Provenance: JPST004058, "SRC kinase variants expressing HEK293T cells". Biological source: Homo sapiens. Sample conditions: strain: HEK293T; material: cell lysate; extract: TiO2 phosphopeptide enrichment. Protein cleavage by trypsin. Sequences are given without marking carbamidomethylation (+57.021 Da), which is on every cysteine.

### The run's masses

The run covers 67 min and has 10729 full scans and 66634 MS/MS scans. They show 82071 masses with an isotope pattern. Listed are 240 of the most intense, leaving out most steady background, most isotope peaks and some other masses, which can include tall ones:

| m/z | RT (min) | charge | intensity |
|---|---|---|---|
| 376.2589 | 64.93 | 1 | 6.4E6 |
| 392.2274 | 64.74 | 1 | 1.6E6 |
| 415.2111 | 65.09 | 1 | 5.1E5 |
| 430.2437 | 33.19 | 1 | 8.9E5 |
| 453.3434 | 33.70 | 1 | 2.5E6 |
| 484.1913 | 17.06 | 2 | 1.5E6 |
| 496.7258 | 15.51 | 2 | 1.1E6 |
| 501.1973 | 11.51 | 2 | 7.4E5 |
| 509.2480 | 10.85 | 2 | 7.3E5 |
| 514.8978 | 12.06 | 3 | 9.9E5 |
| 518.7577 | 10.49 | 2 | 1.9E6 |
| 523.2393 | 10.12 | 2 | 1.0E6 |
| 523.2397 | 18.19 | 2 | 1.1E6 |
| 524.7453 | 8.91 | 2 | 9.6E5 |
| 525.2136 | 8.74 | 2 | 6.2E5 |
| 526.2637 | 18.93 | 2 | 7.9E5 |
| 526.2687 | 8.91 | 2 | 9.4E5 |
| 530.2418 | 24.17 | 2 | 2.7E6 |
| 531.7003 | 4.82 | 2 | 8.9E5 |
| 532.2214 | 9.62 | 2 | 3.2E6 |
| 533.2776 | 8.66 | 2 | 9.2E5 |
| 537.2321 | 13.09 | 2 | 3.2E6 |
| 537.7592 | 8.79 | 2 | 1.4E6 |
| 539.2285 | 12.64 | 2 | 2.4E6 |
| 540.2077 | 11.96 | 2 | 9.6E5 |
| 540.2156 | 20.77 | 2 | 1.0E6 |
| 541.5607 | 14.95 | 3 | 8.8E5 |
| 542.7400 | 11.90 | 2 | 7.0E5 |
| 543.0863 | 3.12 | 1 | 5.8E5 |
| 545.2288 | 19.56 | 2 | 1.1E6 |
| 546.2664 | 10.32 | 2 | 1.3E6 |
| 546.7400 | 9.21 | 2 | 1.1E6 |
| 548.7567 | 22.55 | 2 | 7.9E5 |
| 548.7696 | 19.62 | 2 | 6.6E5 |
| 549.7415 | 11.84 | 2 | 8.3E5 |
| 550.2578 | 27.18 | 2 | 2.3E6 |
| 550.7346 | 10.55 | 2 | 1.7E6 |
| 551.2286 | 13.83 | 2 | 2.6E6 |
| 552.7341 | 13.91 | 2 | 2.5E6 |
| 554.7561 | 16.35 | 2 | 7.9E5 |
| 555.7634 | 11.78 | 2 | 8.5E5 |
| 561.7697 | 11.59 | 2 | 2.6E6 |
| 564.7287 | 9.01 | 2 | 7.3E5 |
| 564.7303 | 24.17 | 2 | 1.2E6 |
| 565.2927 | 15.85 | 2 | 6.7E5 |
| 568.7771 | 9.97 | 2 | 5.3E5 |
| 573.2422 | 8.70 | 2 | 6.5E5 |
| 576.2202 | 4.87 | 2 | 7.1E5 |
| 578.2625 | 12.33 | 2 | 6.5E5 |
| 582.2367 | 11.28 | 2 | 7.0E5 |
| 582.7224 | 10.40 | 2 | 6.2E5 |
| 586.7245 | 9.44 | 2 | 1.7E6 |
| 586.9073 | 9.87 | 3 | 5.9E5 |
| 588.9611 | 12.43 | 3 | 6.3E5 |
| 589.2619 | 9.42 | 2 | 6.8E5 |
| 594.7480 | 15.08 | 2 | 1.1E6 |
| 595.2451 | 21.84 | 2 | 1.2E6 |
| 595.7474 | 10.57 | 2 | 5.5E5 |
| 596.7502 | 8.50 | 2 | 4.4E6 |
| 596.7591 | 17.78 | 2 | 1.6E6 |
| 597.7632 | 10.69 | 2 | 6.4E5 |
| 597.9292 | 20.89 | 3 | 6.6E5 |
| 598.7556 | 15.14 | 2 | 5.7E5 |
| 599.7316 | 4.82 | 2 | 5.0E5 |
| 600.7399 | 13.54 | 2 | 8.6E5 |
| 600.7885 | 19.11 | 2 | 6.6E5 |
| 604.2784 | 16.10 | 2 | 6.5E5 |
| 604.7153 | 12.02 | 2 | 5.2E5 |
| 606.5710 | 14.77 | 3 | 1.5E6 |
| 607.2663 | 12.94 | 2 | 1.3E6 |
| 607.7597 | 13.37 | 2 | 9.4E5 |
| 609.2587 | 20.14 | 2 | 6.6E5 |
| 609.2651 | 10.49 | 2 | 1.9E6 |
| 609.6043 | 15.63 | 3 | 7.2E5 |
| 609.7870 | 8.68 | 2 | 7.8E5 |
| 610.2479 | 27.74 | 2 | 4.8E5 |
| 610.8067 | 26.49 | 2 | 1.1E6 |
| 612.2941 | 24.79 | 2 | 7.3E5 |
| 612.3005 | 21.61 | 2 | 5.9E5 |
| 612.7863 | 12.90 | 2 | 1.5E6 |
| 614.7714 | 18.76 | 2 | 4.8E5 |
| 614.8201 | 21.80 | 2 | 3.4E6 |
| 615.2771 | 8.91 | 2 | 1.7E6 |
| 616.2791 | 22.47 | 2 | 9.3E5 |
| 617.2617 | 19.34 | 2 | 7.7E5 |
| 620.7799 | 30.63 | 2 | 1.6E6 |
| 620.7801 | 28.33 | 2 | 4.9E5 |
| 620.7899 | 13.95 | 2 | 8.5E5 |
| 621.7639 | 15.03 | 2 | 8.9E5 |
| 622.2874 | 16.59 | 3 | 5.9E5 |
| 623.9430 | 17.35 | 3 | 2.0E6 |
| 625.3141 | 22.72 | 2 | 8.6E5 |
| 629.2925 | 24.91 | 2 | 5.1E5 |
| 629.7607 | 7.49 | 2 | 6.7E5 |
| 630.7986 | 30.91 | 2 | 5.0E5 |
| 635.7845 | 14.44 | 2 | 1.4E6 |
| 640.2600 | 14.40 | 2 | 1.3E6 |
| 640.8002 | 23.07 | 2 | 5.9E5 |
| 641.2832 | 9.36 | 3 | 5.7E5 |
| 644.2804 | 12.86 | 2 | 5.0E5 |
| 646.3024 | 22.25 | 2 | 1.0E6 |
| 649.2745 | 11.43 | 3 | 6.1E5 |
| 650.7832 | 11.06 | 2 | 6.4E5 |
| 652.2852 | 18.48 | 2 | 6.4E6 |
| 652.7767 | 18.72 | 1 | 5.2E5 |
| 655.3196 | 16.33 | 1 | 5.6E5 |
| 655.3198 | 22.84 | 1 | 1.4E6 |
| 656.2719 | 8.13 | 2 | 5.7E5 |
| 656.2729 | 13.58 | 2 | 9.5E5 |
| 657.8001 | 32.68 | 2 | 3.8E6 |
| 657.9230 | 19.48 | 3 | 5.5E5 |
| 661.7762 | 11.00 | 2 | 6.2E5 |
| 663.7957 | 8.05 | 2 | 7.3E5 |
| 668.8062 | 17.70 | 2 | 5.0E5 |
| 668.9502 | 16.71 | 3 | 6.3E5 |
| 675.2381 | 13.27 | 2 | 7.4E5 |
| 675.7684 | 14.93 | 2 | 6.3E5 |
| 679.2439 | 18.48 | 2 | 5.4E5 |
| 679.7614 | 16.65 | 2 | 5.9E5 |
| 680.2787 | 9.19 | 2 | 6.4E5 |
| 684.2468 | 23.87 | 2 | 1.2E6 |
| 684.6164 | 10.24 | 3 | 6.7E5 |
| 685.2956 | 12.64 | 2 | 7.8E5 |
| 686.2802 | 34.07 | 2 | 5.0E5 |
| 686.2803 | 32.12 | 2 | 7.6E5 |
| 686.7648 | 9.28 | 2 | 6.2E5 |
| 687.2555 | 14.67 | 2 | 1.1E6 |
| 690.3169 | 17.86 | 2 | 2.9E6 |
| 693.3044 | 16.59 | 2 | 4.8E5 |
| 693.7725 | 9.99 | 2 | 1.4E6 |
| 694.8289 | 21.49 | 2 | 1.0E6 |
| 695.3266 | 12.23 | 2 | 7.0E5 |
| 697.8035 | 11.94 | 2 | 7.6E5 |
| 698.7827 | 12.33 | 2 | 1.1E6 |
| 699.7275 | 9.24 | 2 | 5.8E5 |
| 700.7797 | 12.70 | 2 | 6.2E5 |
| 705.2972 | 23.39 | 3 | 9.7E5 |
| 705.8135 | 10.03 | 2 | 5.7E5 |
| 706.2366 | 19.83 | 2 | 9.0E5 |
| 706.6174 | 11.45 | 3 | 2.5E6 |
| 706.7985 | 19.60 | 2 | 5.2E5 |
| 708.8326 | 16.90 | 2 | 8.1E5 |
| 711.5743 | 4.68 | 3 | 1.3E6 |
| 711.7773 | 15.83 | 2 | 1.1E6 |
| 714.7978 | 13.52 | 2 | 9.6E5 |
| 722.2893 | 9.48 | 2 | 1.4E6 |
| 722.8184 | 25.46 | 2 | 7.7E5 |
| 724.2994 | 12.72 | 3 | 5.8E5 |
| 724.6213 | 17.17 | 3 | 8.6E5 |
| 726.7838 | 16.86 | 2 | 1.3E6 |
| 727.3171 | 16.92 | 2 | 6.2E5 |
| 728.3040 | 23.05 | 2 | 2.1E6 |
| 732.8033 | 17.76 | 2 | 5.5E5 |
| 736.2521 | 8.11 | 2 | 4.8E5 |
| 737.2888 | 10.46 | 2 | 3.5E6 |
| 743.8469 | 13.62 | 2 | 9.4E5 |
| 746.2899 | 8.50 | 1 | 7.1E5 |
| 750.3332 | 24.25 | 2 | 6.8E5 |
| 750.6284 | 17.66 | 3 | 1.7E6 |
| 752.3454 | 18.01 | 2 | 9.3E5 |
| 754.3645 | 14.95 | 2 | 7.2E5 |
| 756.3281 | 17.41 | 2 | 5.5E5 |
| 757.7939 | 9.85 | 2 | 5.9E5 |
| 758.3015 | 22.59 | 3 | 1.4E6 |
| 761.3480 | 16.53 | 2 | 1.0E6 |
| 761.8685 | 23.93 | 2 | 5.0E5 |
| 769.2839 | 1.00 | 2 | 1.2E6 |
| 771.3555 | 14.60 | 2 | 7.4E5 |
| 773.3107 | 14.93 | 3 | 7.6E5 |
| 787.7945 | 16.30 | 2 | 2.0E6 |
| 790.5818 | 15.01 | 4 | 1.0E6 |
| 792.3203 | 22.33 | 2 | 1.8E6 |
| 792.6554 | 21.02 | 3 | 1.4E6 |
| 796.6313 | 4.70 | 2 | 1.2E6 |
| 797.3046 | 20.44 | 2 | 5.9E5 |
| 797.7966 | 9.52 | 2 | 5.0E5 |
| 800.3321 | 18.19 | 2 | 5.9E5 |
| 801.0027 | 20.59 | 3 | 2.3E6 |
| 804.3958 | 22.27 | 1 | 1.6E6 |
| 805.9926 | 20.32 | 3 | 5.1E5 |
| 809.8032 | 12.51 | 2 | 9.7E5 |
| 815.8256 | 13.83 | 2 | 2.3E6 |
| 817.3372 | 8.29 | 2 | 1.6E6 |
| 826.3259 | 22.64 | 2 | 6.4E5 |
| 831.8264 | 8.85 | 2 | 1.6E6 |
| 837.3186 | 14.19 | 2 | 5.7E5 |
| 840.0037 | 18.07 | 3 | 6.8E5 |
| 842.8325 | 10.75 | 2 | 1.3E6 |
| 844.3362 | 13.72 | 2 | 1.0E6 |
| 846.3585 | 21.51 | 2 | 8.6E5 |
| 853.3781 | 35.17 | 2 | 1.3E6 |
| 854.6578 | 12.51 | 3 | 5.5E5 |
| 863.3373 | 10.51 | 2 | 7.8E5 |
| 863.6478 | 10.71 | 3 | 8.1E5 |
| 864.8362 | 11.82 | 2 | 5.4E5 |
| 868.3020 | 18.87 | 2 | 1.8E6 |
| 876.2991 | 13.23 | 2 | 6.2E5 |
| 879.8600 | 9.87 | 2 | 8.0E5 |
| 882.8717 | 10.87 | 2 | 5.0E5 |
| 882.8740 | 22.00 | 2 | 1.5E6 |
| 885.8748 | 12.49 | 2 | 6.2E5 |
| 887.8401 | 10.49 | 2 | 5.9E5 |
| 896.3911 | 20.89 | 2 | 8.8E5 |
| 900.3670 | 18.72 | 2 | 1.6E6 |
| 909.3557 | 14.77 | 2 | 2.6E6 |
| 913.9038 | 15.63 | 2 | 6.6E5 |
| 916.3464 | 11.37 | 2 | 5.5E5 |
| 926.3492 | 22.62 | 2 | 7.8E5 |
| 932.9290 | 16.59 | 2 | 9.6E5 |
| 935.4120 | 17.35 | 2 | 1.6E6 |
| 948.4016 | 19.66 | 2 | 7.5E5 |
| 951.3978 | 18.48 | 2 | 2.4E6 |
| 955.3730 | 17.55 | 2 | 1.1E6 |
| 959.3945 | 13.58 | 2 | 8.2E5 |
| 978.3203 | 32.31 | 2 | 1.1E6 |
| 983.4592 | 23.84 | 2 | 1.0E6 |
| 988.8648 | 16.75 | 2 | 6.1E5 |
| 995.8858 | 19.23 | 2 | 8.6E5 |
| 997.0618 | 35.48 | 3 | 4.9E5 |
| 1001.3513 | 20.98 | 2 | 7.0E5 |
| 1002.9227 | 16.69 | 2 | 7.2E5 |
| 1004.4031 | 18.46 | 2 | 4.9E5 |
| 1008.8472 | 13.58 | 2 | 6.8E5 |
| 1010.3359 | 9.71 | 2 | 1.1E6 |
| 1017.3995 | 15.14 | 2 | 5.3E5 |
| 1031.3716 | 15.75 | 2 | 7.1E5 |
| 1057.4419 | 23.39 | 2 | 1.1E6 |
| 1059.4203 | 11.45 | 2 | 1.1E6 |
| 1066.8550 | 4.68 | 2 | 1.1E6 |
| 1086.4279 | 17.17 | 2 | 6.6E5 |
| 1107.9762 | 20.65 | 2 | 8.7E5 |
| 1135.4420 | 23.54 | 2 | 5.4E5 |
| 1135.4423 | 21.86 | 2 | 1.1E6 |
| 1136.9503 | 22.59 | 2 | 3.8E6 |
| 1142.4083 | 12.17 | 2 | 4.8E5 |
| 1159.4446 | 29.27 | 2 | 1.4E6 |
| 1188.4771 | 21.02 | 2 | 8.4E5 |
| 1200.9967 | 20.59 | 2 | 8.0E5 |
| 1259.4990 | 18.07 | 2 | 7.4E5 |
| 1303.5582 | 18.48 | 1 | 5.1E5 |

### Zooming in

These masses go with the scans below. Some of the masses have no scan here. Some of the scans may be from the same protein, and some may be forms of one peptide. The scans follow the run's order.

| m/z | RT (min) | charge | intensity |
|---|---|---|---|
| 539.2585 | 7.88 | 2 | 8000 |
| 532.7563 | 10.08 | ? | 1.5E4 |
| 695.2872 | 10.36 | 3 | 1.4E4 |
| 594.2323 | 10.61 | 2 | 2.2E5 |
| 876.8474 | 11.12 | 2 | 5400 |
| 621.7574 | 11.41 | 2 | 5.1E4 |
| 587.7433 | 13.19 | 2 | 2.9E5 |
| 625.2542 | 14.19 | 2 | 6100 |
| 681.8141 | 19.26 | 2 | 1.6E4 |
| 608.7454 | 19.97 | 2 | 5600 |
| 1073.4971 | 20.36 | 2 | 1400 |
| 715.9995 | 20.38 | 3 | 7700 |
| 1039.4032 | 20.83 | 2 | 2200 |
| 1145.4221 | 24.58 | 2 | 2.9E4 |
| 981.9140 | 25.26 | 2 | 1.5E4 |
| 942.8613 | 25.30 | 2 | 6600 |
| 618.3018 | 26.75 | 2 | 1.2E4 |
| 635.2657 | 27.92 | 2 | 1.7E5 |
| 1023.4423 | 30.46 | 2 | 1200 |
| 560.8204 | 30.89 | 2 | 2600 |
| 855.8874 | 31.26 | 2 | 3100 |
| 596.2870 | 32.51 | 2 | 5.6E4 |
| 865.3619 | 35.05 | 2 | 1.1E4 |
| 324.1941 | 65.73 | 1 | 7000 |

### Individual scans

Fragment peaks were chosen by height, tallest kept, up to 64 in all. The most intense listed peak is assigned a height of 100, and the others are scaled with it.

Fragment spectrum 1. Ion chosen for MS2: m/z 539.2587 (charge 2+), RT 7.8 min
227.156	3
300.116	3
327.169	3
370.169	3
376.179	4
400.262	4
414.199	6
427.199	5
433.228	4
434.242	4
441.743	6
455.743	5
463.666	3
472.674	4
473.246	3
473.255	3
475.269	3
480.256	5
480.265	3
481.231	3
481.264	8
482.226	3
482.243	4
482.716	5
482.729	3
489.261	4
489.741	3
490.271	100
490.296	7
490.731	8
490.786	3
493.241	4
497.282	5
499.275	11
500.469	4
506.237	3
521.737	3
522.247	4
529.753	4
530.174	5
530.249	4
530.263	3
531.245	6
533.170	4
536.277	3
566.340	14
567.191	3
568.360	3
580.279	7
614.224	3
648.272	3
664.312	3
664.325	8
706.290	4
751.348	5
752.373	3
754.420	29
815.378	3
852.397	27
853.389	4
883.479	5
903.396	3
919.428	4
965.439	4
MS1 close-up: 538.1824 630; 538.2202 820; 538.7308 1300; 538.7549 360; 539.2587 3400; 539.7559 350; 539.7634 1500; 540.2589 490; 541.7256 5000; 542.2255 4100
Peak identities: y3 +PKR 400.262, y5 +PS(+79.97) 664.312, y6 +S 751.348, y6++ 376.179, y7 +T 852.397, y8++ +Q 490.731, b3 +PQT 327.169, b4 +S 414.199, b8 903.396, y5-H3PO4 566.340, y7-H3PO4 754.420, y8-H3PO4++ 441.743, y8-NH3++ 482.226, b5-H2O 493.241, b6-H3PO4 580.279, precursor-H3PO4++ 490.271, precursor-H2O++ 530.249, y8-NH3++ isotope 482.729
Plausible peptides:
* PQTSPS(+79.97)PKR: high
Protein: Adenylyl cyclase-associated protein 1 (CAP1, Q01518)

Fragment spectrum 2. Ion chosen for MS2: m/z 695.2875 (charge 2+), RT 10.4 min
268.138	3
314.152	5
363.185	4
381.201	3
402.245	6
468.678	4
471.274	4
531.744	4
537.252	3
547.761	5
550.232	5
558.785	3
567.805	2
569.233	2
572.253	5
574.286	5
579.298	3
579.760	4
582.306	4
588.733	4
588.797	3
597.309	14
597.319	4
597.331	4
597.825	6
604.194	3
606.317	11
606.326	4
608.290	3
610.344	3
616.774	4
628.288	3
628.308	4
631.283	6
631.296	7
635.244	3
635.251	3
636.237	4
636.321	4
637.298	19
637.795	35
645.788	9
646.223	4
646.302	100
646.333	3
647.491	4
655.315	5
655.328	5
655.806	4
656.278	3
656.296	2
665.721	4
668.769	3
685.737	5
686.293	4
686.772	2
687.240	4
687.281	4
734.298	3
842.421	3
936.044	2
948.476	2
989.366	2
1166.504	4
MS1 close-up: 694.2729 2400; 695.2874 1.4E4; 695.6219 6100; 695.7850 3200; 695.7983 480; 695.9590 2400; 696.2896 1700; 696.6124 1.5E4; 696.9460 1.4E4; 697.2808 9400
Peak identities: y4 402.245, y5 +S(+79.97) 569.233, y6 +S 656.278, b3 +SHR 381.201, b6 +S(+79.97)SV 734.298, y5-H3PO4 471.274, b3-H2O 363.185, b5-H3PO4 537.252, b6-H3PO4 636.321, precursor-H3PO4++ 646.302, precursor-H2O++ 686.293, precursor-NH3++ 686.772
Plausible peptides:
* SHRS(+79.97)SVSS(+79.97)VGAR: very low
* SHRSS(+79.97)VSS(+79.97)VGAR: very low
* S(+79.97)HRSSVSS(+79.97)VGAR: very low
* SHRS(+79.97)SVS(+79.97)SVGAR: very low
Too few site-determining ions to place the modification firmly.
Protein: Putative FERM domain-containing protein FRMD8P1 (FRMD8P1, Q9BZ68) (or a close relative)

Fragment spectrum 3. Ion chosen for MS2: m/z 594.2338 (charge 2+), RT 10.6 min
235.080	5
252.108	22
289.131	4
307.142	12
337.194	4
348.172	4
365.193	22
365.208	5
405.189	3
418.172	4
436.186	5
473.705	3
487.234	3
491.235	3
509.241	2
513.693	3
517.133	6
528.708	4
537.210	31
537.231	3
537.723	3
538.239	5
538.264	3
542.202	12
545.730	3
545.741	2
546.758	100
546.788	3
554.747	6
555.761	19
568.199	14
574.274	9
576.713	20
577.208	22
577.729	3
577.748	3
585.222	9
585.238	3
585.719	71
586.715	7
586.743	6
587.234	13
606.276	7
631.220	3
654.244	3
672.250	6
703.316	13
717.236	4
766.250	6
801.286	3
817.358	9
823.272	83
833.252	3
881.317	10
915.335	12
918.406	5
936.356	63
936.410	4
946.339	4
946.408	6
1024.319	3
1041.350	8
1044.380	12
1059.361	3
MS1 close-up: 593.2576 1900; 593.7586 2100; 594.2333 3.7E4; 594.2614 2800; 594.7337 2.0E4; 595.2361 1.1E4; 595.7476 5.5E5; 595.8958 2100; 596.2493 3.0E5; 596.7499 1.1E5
Peak identities: y2 +CK 307.142, y3 +E 436.186, y5 +SY(+79.97) 766.250, y6 +G 823.272, y7 +L 936.356, y8++ +H 537.210, b2 +NH 252.108, b3 +L 365.193, b5 +GS 509.241, b7 +Y(+79.97)E 881.317, b8 +C 1041.350, y2-H2O 289.131, y3-H2O 418.172, b2-NH3 235.080, b3-NH3 348.172, b4-NH3 405.189, b5-H2O 491.235, b8-NH3 1024.319, a3 337.194, precursor-H2O++ 585.222, precursor-NH3++ 585.719, int GSY(+79.97)E 517.133
Plausible peptides:
* NHLGSY(+79.97)ECK: high
Protein: Splicing factor 3A subunit 2 (SF3A2, Q15428)

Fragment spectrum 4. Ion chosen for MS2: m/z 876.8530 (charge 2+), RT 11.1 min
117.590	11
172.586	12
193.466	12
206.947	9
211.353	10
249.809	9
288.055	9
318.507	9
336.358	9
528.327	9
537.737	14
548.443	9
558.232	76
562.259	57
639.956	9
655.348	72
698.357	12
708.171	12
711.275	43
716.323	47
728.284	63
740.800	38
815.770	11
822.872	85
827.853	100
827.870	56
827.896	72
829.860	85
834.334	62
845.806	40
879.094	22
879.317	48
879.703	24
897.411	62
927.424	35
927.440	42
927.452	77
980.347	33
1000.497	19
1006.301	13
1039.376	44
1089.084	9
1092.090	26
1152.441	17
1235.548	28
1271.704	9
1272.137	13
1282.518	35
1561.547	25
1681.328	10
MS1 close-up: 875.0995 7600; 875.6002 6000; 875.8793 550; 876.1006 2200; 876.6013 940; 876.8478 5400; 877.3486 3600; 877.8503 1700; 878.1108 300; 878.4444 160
Peak identities: y5 562.259, y7 +PG 716.323, y10 +PGG 927.424, b10 980.347, b8-H3PO4 728.284, b17-NH3 1561.547, precursor-H3PO4++ 827.853
Plausible peptides:
* S(+79.97)GEQAEGSPGGPGDSQGR: very low
* SGEQAEGS(+79.97)PGGPGDSQGR: very low
Too few site-determining ions to place the modification firmly.
Protein: Cyclin-dependent kinase inhibitor 1 (CDKN1A, P38936), if the peptide is right

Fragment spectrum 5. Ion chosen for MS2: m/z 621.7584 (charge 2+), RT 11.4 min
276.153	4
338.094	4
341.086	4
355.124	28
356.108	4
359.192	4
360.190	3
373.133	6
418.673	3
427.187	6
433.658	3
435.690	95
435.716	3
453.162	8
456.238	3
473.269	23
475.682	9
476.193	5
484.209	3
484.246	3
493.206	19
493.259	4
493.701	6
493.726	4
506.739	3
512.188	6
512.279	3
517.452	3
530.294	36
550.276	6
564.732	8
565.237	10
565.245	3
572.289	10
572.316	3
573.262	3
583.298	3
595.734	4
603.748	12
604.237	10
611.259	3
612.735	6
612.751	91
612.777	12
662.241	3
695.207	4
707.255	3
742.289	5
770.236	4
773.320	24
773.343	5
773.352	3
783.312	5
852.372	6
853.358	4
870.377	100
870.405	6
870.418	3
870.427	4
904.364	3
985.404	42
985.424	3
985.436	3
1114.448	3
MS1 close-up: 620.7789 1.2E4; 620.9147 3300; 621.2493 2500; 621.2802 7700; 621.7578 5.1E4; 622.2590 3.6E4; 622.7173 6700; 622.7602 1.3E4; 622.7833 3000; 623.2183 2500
Peak identities: y4 473.269, y5 +G 530.294, y6 +Y(+79.97) 773.320, y7 +P 870.377, y7++ 435.690, y8 +D 985.404, y8++ 493.206, y9 +E 1114.448, b3 +QED 373.133, b6 +PY(+79.97)G 770.236, y3-NH3 359.192, y4-NH3 456.238, y5-H2O 512.279, y7-H2O 852.372, y7-NH3 853.358, b3-H2O 355.124, b3-NH3 356.108, b4-NH3 453.162, b5-H2O 695.207, precursor-H2O++ 612.751, int PY(+79.97) 341.086
Plausible peptides:
* QEDPY(+79.97)GPQTK: high
Protein: NF-kappa-B-repressing factor (NKRF, O15226)

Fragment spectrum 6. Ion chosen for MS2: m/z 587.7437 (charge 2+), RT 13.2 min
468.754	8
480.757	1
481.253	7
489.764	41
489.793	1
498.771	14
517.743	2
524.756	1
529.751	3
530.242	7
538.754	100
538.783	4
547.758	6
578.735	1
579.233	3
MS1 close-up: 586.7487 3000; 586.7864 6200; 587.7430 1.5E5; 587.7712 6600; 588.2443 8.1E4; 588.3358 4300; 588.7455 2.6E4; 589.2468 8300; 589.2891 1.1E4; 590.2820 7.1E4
Peak identities: precursor-H3PO4++ 538.754, precursor-H2O++ 578.735, precursor-NH3++ 579.233
Plausible peptides:
* (-17.03)-QRS(+79.97)IS(+79.97)ERR: low
Protein: Regulating synaptic membrane exocytosis protein 2 (RIMS2, Q9UQ26), if the peptide is right

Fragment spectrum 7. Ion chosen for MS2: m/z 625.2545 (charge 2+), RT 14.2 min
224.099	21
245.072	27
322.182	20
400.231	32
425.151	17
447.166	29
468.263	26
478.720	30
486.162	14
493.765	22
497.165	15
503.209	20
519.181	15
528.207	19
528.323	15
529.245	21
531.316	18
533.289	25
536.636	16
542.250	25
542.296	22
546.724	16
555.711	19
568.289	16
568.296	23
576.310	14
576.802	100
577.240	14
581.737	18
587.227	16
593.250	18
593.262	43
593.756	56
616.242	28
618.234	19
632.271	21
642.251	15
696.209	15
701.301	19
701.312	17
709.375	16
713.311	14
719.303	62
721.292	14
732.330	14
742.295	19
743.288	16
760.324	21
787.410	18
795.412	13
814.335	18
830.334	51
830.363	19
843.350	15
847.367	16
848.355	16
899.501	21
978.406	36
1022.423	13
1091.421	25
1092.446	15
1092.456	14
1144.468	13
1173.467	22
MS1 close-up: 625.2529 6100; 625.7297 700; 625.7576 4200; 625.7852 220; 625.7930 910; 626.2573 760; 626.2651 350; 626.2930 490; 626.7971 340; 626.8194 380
Peak identities: y3 +Y(+79.97)EK 519.181, y4 +I 632.271, y5 +S 719.303, y6 +Q 847.367, y8 +DE 1091.421, y9++ +A 581.737, b6 618.234, y5-H2O 701.301, y6-NH3 830.334, y9-H2O 1144.468, b7-H2O 713.311, precursor-H2O++ 616.242, int IY(+79.97)E 486.162
Plausible peptides:
* SADEQSIY(+79.97)EK: high
Protein: SWI/SNF-related matrix-associated actin-dependent regulator of chromatin subfamily A containing DEAD/H box 1 (SMARCAD1, Q9H4L7)

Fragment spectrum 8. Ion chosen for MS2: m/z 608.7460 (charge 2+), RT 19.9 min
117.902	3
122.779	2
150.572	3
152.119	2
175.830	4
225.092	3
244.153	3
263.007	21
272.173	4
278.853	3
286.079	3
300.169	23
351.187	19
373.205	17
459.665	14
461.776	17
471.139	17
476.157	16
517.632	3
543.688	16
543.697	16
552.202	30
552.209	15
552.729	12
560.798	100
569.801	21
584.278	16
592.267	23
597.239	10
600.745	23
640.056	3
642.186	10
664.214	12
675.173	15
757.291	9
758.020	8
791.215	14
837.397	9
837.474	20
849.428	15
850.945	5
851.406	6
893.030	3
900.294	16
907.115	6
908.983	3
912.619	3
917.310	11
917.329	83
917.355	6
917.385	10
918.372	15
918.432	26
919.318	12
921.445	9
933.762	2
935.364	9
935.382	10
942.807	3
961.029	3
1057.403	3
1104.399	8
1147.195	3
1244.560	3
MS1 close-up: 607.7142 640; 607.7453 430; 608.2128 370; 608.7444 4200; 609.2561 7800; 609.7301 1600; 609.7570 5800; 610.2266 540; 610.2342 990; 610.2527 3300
Peak identities: y5 757.291, y6 +C 917.329, y7++ +W 552.202, b2 +LW 300.169, y6-NH3 900.294, y7-NH3++ 543.688, a2 272.173
Plausible peptides:
* LWCTY(+79.97)HEK: medium
Protein: Aldo-keto reductase family 1 member B1 (AKR1B1, P15121), if the peptide is right

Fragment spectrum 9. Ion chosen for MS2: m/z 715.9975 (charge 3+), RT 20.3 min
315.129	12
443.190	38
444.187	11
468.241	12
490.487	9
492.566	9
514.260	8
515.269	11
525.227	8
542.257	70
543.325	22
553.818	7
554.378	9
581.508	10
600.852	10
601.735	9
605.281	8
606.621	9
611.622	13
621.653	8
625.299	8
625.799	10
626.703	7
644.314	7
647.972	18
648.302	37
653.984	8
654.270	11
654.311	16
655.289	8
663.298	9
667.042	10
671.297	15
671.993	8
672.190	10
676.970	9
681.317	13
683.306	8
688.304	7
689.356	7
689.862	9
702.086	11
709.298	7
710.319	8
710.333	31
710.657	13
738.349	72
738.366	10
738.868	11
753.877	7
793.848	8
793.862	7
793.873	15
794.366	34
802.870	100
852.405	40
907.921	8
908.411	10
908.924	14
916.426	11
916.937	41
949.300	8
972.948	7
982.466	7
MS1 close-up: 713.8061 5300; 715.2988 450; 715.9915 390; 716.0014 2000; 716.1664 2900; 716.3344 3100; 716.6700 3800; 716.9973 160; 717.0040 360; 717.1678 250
Peak identities: y5 543.325, y6 +S(+79.97) 710.319, y8++ +KP 468.241, y11++ +GQE 625.299, y13++ +PE 738.349, y14++ +E 802.870, y15++ +V 852.405, y16++ +Q 916.426, b3 +DAQ 315.129, b4 +Q 443.190, b5 +V 542.257, b6 +E 671.297, y12-NH3++ 681.317, y13-H3PO4++ 689.356, y14-H3PO4++ 753.877, y14-H2O++ 793.862, y14-NH3++ 794.366, y16-NH3++ 907.921, b5-NH3 525.227, b6-NH3 654.270, a5 514.260, y11++ isotope 625.799, y13-H3PO4++ isotope 689.862
Plausible peptides:
* DAQQVEPEGQEKPS(+79.97)PATVR: fairly high
Protein: Protein PRRC2C (PRRC2C, Q9Y520)

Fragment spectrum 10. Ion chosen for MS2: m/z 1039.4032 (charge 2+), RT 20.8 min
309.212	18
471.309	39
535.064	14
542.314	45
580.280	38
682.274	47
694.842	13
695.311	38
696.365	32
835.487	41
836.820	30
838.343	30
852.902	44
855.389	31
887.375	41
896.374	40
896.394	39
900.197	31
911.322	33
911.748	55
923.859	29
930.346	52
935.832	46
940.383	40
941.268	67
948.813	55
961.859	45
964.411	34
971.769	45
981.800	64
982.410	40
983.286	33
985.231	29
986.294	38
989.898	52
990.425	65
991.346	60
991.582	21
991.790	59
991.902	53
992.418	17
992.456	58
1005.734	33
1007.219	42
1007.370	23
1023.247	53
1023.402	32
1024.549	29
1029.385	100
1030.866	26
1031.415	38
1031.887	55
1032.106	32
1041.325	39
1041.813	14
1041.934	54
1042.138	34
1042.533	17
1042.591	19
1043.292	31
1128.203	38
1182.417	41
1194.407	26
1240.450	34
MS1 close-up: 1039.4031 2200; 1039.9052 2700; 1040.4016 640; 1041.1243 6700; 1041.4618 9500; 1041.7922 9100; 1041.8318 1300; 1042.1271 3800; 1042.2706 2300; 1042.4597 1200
Peak identities: y5 580.280, y6 +D 695.311, y11 1240.450, b7 838.343, y16-H2O++ 930.346, b8-H3PO4 855.389, b9-NH3 1007.370, precursor-H3PO4++ 990.425
Plausible peptides:
* LSQVNES(+79.97)DADDEDNYGAR: low
* LS(+79.97)QVNESDADDEDNYGAR: very low
Too few site-determining ions to place the modification firmly.
Protein: Protocadherin Fat 4 (FAT4, Q6V0I7), if the peptide is right

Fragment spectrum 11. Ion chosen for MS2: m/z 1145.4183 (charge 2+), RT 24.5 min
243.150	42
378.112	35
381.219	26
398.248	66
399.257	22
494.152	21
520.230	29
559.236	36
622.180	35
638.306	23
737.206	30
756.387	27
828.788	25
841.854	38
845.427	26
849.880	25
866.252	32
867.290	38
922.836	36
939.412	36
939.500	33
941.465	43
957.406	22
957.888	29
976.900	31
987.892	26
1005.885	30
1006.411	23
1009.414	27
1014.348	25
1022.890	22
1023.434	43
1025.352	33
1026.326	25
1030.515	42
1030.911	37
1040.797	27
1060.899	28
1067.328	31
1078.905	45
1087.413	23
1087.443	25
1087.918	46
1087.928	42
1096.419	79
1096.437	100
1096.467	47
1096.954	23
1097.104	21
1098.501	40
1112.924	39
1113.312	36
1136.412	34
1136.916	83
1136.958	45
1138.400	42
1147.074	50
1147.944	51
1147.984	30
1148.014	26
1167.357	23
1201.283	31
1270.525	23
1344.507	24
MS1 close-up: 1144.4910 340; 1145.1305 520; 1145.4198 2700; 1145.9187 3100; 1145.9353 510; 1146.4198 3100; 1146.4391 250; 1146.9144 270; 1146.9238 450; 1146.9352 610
Peak identities: y3 +DED 378.112, y5 +ED 622.180, y6 +D 737.206, y7 +E 866.252, y10 +DGE 1167.357, b3 +QIR 398.248, b6 +PCT 756.387, b18++ 1078.905, b3-NH3 381.219, b5-NH3 638.306, precursor-H3PO4++ 1096.437, precursor-H2O++ 1136.412, precursor-NH3++ 1136.916
Plausible peptides:
* QIRPCTSLS(+79.97)DGEEDEDDED: low
* QIRPCTS(+79.97)LSDGEEDEDDED: very low
Too few site-determining ions to place the modification firmly.
Protein: Ubiquitin thioesterase ZRANB1 (ZRANB1, Q9UGI0), if the peptide is right

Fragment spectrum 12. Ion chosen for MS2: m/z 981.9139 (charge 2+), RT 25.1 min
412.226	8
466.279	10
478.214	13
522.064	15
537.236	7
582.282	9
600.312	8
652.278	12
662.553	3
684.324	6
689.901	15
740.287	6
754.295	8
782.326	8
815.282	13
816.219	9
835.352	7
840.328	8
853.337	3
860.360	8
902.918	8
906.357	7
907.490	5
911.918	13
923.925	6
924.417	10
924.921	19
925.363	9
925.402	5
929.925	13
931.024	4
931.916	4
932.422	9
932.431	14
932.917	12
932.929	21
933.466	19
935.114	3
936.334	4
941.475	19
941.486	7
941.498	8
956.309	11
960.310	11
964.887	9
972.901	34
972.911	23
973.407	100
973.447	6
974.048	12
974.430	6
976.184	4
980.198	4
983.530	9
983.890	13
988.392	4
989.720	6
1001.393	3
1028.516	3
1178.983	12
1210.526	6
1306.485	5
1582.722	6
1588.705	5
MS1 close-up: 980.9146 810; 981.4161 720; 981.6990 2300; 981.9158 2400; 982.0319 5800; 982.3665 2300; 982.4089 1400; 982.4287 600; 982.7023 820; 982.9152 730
Peak identities: y5 600.312, y8 +PPF 941.486, y9 +S 1028.516, y13++ 782.326, b8 754.295, precursor-H3PO4++ 932.929, precursor-H2O++ 972.911, precursor-NH3++ 973.407
Plausible peptides:
* EVGGGHGCT(+79.97)SPPFPQEAR: low
* EVGGGHGCTS(+79.97)PPFPQEAR: very low
Too few site-determining ions to place the modification firmly.
Protein: Protein lin-28 homolog B (LIN28B, Q6ZN17)

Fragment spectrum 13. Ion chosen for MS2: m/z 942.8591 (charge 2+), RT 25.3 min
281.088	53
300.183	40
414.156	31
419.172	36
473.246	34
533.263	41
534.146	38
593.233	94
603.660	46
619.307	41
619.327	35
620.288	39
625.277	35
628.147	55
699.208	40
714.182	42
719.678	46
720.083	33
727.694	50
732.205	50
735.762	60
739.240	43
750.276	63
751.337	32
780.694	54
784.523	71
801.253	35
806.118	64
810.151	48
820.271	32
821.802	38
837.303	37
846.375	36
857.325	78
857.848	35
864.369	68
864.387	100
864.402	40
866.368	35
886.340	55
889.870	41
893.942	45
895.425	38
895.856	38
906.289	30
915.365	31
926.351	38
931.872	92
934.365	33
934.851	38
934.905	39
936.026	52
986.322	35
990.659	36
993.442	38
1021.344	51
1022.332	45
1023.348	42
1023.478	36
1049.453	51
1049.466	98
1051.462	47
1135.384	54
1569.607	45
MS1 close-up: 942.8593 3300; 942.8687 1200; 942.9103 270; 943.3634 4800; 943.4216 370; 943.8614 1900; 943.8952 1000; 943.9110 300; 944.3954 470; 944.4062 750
Peak identities: y6 619.307, y9 +GGM 864.369, y11 +GQ 1049.453, y15 1569.607, y17++ +GS 857.325, b8 593.233, b11 +Y(+79.97)GQ 1021.344, b13 +GG 1135.384, y9-H2O 846.375, precursor-NH3++ 934.365
Plausible peptides:
* GGGGSGGYY(+79.97)GQGGMSGGGWR: fairly high
Protein: Heterogeneous nuclear ribonucleoprotein H3 (HNRNPH3, P31942)

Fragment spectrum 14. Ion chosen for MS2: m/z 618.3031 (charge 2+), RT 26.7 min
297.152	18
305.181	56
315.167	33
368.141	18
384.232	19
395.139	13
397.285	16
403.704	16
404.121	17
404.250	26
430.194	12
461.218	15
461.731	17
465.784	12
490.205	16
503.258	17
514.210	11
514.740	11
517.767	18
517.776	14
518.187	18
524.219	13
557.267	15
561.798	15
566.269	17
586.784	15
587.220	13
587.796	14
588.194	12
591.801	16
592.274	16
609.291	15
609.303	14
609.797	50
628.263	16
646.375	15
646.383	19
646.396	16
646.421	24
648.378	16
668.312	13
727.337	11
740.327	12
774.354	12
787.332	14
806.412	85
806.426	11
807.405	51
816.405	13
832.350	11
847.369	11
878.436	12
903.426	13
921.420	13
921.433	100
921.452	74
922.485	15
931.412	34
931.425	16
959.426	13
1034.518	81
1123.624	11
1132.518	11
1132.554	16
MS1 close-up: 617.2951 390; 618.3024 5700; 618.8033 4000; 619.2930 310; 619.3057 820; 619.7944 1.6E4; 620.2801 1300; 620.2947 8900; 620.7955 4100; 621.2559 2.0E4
Peak identities: y3 +SAK 305.181, y4 +V 404.250, y6 +EI 646.375, y7 +C 806.412, y7++ 403.704, y8 +D 921.433, y8++ 461.218, y9 +L 1034.518, y9++ 517.767, b3 +NSL 315.167, b4 +D 430.194, b7 +CEI 832.350, b8 +V 931.425, y8-H2O 903.426, b3-H2O 297.152, precursor-H2O++ 609.291, precursor-NH3++ 609.797
Plausible peptides:
* NSLDCEIVSAK: high
Protein: Adenylyl cyclase-associated protein 1 (CAP1, Q01518)

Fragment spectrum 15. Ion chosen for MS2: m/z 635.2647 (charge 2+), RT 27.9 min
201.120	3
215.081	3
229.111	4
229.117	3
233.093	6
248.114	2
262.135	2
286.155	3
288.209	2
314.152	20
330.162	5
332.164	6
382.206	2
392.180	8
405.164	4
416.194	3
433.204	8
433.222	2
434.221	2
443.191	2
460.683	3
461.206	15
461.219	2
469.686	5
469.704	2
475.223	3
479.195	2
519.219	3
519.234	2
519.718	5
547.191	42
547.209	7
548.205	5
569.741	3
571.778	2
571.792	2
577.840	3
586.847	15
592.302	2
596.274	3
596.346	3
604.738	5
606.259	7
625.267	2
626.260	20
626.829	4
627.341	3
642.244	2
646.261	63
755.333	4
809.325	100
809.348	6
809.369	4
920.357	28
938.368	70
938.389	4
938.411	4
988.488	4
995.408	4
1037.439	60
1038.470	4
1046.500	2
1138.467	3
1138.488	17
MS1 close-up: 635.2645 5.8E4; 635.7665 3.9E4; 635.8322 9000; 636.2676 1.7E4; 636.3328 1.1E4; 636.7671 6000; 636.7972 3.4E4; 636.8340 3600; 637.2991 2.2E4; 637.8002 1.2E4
Peak identities: y3 +Y(+79.97)ER 547.191, y4 +V 646.261, y5 +Y 809.325, y5++ 405.164, y6 +E 938.368, y6++ 469.686, y7 +V 1037.439, y7++ 519.219, y8 +T 1138.488, y8++ 569.741, b2 +MT 233.093, b3 +V 332.164, b4 +E 461.206, y2-H2O 286.155, y6-H2O 920.357, y6-H2O++ 460.683, b2-H2O 215.081, b3-H2O 314.152, b4-H2O 443.191, b5-H2O 606.259, precursor-H2O++ 626.260, int VE 229.117, int VEY 392.180
Plausible peptides:
* MTVEYVY(+79.97)ER: high
Protein: NF-kappa-B-repressing factor (NKRF, O15226)

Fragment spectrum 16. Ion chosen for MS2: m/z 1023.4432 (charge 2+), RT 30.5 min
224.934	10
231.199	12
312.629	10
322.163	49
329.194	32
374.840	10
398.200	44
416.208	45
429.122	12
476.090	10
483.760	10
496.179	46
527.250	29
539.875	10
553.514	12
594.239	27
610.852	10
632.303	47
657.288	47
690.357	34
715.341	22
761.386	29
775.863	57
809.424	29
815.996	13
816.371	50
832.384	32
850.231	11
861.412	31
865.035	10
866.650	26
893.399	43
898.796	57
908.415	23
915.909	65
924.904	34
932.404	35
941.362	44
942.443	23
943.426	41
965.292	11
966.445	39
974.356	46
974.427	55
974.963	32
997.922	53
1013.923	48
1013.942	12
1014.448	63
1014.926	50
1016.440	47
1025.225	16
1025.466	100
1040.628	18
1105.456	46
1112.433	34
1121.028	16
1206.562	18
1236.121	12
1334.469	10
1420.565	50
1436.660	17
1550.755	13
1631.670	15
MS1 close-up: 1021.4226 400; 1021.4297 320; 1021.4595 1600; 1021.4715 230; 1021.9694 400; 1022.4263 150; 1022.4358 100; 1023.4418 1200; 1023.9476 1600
Peak identities: y3 +PGR 329.194, y6 +TSD 632.303, y8 +TQ 861.412, y14++ 775.863, y15++ +L 832.384, b4 496.179, b4-H3PO4 398.200, b8-H3PO4 809.424, precursor-H2O++ 1014.448, precursor-NH3++ 1014.926, int PNSLD 527.250
Plausible peptides:
* S(+79.97)QSLPNSLDYTQTSDPGR: medium
* SQSLPNSLDY(+79.97)TQTSDPGR: very low
Too few site-determining ions to place the modification firmly.
Protein: Regulator of microtubule dynamics protein 3 (RMDN3, Q96TC7)

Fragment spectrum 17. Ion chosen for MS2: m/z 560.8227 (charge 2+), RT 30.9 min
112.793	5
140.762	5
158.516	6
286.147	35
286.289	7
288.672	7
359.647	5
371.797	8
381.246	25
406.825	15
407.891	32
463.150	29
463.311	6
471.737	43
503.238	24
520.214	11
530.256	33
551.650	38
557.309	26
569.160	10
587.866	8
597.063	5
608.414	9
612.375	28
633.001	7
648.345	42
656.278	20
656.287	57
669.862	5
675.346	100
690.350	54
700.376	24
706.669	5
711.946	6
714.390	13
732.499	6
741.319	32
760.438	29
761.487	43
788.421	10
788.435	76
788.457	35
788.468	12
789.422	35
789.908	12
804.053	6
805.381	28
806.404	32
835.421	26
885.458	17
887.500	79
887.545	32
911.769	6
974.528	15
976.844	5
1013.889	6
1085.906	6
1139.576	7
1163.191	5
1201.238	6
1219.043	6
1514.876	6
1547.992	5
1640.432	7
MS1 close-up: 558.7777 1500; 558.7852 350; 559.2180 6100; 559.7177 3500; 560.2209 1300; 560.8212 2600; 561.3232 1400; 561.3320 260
Peak identities: b2 +RE 286.147, b5 +ELF 675.346, b6 +I 788.435, b7 +V 887.500, b8 +S 974.528, y5-NH3++ 288.672, a6 760.438
Plausible peptides:
* REELFIVSK: fairly high
Protein: Aldo-keto reductase family 1 member B1 (AKR1B1, P15121)

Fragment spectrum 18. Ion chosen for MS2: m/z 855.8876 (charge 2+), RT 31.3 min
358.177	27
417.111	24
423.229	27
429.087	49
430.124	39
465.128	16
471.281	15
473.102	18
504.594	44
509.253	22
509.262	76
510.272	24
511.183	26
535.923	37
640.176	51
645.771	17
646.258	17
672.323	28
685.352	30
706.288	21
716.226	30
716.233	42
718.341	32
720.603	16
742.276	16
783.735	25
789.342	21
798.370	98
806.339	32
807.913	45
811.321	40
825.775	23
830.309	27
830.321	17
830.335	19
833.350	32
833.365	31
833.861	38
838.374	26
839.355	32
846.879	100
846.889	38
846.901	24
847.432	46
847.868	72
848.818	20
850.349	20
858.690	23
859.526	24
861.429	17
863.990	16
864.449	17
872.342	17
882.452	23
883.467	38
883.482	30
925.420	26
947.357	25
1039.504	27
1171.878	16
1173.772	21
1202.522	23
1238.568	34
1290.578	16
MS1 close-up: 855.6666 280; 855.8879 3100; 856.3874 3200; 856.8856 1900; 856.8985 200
Peak identities: y5 509.253, y6 +Y 672.323, y8 +PL 882.452, y10 +Y(+79.97)L 1238.568, y13++ +KND 798.370, b3 +DKN 358.177, b5 +DY(+79.97) 716.226, b9 1202.522, y8-H2O 864.449, precursor-H2O++ 846.879, int NDY(+79.97) 473.102
Plausible peptides:
* DKNDY(+79.97)LPLYSSSTK: high
Protein: Zinc finger protein 148 (ZNF148, Q9UQR1)

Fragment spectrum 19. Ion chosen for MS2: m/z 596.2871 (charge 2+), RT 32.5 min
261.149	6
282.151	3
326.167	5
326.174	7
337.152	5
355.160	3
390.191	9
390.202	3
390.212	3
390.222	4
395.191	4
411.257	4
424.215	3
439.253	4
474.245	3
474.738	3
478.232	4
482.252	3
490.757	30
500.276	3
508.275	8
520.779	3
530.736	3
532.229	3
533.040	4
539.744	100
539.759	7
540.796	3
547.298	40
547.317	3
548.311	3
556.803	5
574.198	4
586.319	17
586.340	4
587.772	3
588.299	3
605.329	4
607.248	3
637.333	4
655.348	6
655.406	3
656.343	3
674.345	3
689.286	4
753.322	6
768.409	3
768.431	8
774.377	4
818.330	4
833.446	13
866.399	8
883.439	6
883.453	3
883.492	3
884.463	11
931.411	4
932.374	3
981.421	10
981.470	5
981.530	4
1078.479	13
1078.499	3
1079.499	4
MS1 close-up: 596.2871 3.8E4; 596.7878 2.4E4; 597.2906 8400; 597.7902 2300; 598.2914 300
Peak identities: y3 +ENK 390.202, y5 +PV 586.319, y6 +S(+79.97) 753.322, y7 +L 866.399, y8 +D 981.421, y9 +P 1078.479, y9++ 539.744, b3 +LPD 326.174, b4 +L 439.253, b8 931.411, y6-H3PO4 655.348, y7-H3PO4 768.431, y8-H3PO4 883.453, y9-H3PO4++ 490.757, y9-H2O++ 530.736, b5-H3PO4 508.275, b6-H3PO4 605.329, b8-H3PO4 833.446, a4 411.257, precursor-H3PO4++ 547.298, precursor-NH3++ 587.772, int PDLS(+79.97)PV 689.286
Plausible peptides:
* LPDLS(+79.97)PVENK: high
Protein: Protein PRRC2C (PRRC2C, Q9Y520)

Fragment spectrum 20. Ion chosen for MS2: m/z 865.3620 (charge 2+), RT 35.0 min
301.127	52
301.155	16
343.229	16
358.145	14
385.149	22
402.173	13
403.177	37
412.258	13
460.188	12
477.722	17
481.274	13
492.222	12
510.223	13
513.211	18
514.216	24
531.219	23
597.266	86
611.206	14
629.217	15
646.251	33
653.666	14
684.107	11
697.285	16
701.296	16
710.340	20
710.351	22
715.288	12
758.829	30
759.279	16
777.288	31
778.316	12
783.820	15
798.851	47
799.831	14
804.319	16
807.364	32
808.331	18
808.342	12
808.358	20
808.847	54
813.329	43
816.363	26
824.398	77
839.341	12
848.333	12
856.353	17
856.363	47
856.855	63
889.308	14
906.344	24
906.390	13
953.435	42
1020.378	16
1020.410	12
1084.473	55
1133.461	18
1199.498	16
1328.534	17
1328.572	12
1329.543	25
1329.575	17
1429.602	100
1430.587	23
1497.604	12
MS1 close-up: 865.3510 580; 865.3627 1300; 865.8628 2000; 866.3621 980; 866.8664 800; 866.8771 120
Peak identities: y3 +PVK 343.229, y4 +S(+79.97) 510.223, y5 +S 597.266, y6 +I 710.351, y8 +GG 824.398, y9 +E 953.435, y10 +M 1084.473, y11 +D 1199.498, y12 +E 1328.534, y13 +T 1429.602, y13++ 715.288, y14++ +W 808.342, b2 +NW 301.127, b3 +T 402.173, b4 +E 531.219, b5 +D 646.251, b6 +M 777.288, b7 +E 906.344, b9 +GG 1020.378, b10 +I 1133.461, y4-H3PO4 412.258, y4-H2O 492.222, y8-NH3 807.364, y14-NH3++ 799.831, b3-NH3 385.149, b4-H2O 513.211, b5-NH3 629.217, b6-H2O 759.279, b7-NH3 889.308, precursor-H3PO4++ 816.363, precursor-H2O++ 856.353, precursor-NH3++ 856.855, y12 isotope 1329.543
Plausible peptides:
* NWTEDMEGGISS(+79.97)PVK: high
Protein: Nuclear factor 1 C-type (NFIC, P08651)

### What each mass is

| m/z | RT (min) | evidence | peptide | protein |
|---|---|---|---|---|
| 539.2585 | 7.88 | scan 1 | PQTSPS(+79.97)PKR | CAP1 |
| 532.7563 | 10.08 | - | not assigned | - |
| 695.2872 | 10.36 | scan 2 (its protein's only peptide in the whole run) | SHRS(+79.97)SVSS(+79.97)VGAR (site uncertain) | FRMD8P1 (or a close relative) (rests on one peptide) |
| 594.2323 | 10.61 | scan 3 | NHLGSY(+79.97)ECK | SF3A2 |
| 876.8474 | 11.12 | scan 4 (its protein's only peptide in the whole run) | S(+79.97)GEQAEGSPGGPGDSQGR (only a guess) | CDKN1A, if the peptide is right (rests on one peptide) |
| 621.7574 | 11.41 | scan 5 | QEDPY(+79.97)GPQTK | NKRF |
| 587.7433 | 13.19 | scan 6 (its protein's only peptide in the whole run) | (-17.03)-QRS(+79.97)IS(+79.97)ERR (uncertain) | RIMS2, if the peptide is right (rests on one peptide) |
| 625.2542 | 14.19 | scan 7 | SADEQSIY(+79.97)EK | SMARCAD1 |
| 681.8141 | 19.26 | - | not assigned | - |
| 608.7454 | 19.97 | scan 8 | LWCTY(+79.97)HEK (uncertain) | AKR1B1, if the peptide is right |
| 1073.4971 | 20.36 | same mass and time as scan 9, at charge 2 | DAQQVEPEGQEKPS(+79.97)PATVR | PRRC2C |
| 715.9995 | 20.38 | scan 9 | DAQQVEPEGQEKPS(+79.97)PATVR | PRRC2C |
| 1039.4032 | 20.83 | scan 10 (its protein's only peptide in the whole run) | LSQVNES(+79.97)DADDEDNYGAR (uncertain) | FAT4, if the peptide is right (rests on one peptide) |
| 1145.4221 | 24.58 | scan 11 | QIRPCTSLS(+79.97)DGEEDEDDED (only a guess) | ZRANB1, if the peptide is right |
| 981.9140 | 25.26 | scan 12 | EVGGGHGCT(+79.97)SPPFPQEAR (site uncertain) | LIN28B |
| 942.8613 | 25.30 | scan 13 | GGGGSGGYY(+79.97)GQGGMSGGGWR | HNRNPH3 |
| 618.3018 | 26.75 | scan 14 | NSLDCEIVSAK | CAP1 |
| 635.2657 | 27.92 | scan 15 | MTVEYVY(+79.97)ER | NKRF |
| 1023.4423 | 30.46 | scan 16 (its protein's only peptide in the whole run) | S(+79.97)QSLPNSLDYTQTSDPGR (site uncertain) | RMDN3 (rests on one peptide) |
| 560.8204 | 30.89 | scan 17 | REELFIVSK | AKR1B1 |
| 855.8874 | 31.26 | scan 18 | DKNDY(+79.97)LPLYSSSTK | ZNF148 |
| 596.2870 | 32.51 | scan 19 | LPDLS(+79.97)PVENK | PRRC2C |
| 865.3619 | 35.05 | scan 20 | NWTEDMEGGISS(+79.97)PVK | NFIC |
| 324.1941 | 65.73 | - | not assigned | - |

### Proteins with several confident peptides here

- Scans 1 and 14: 2 peptides of Adenylyl cyclase-associated protein 1 (CAP1, Q01518). These scans cover residues 305-313 and 423-433 of its 475 residues.
- Scans 5 and 15: 2 peptides of NF-kappa-B-repressing factor (NKRF, O15226). These scans cover residues 72-81 and 464-472 of its 690 residues.
- Scans 9 and 19: 2 peptides of Protein PRRC2C (PRRC2C, Q9Y520). These scans cover residues 2101-2110 and 2130-2148 of its 2896 residues.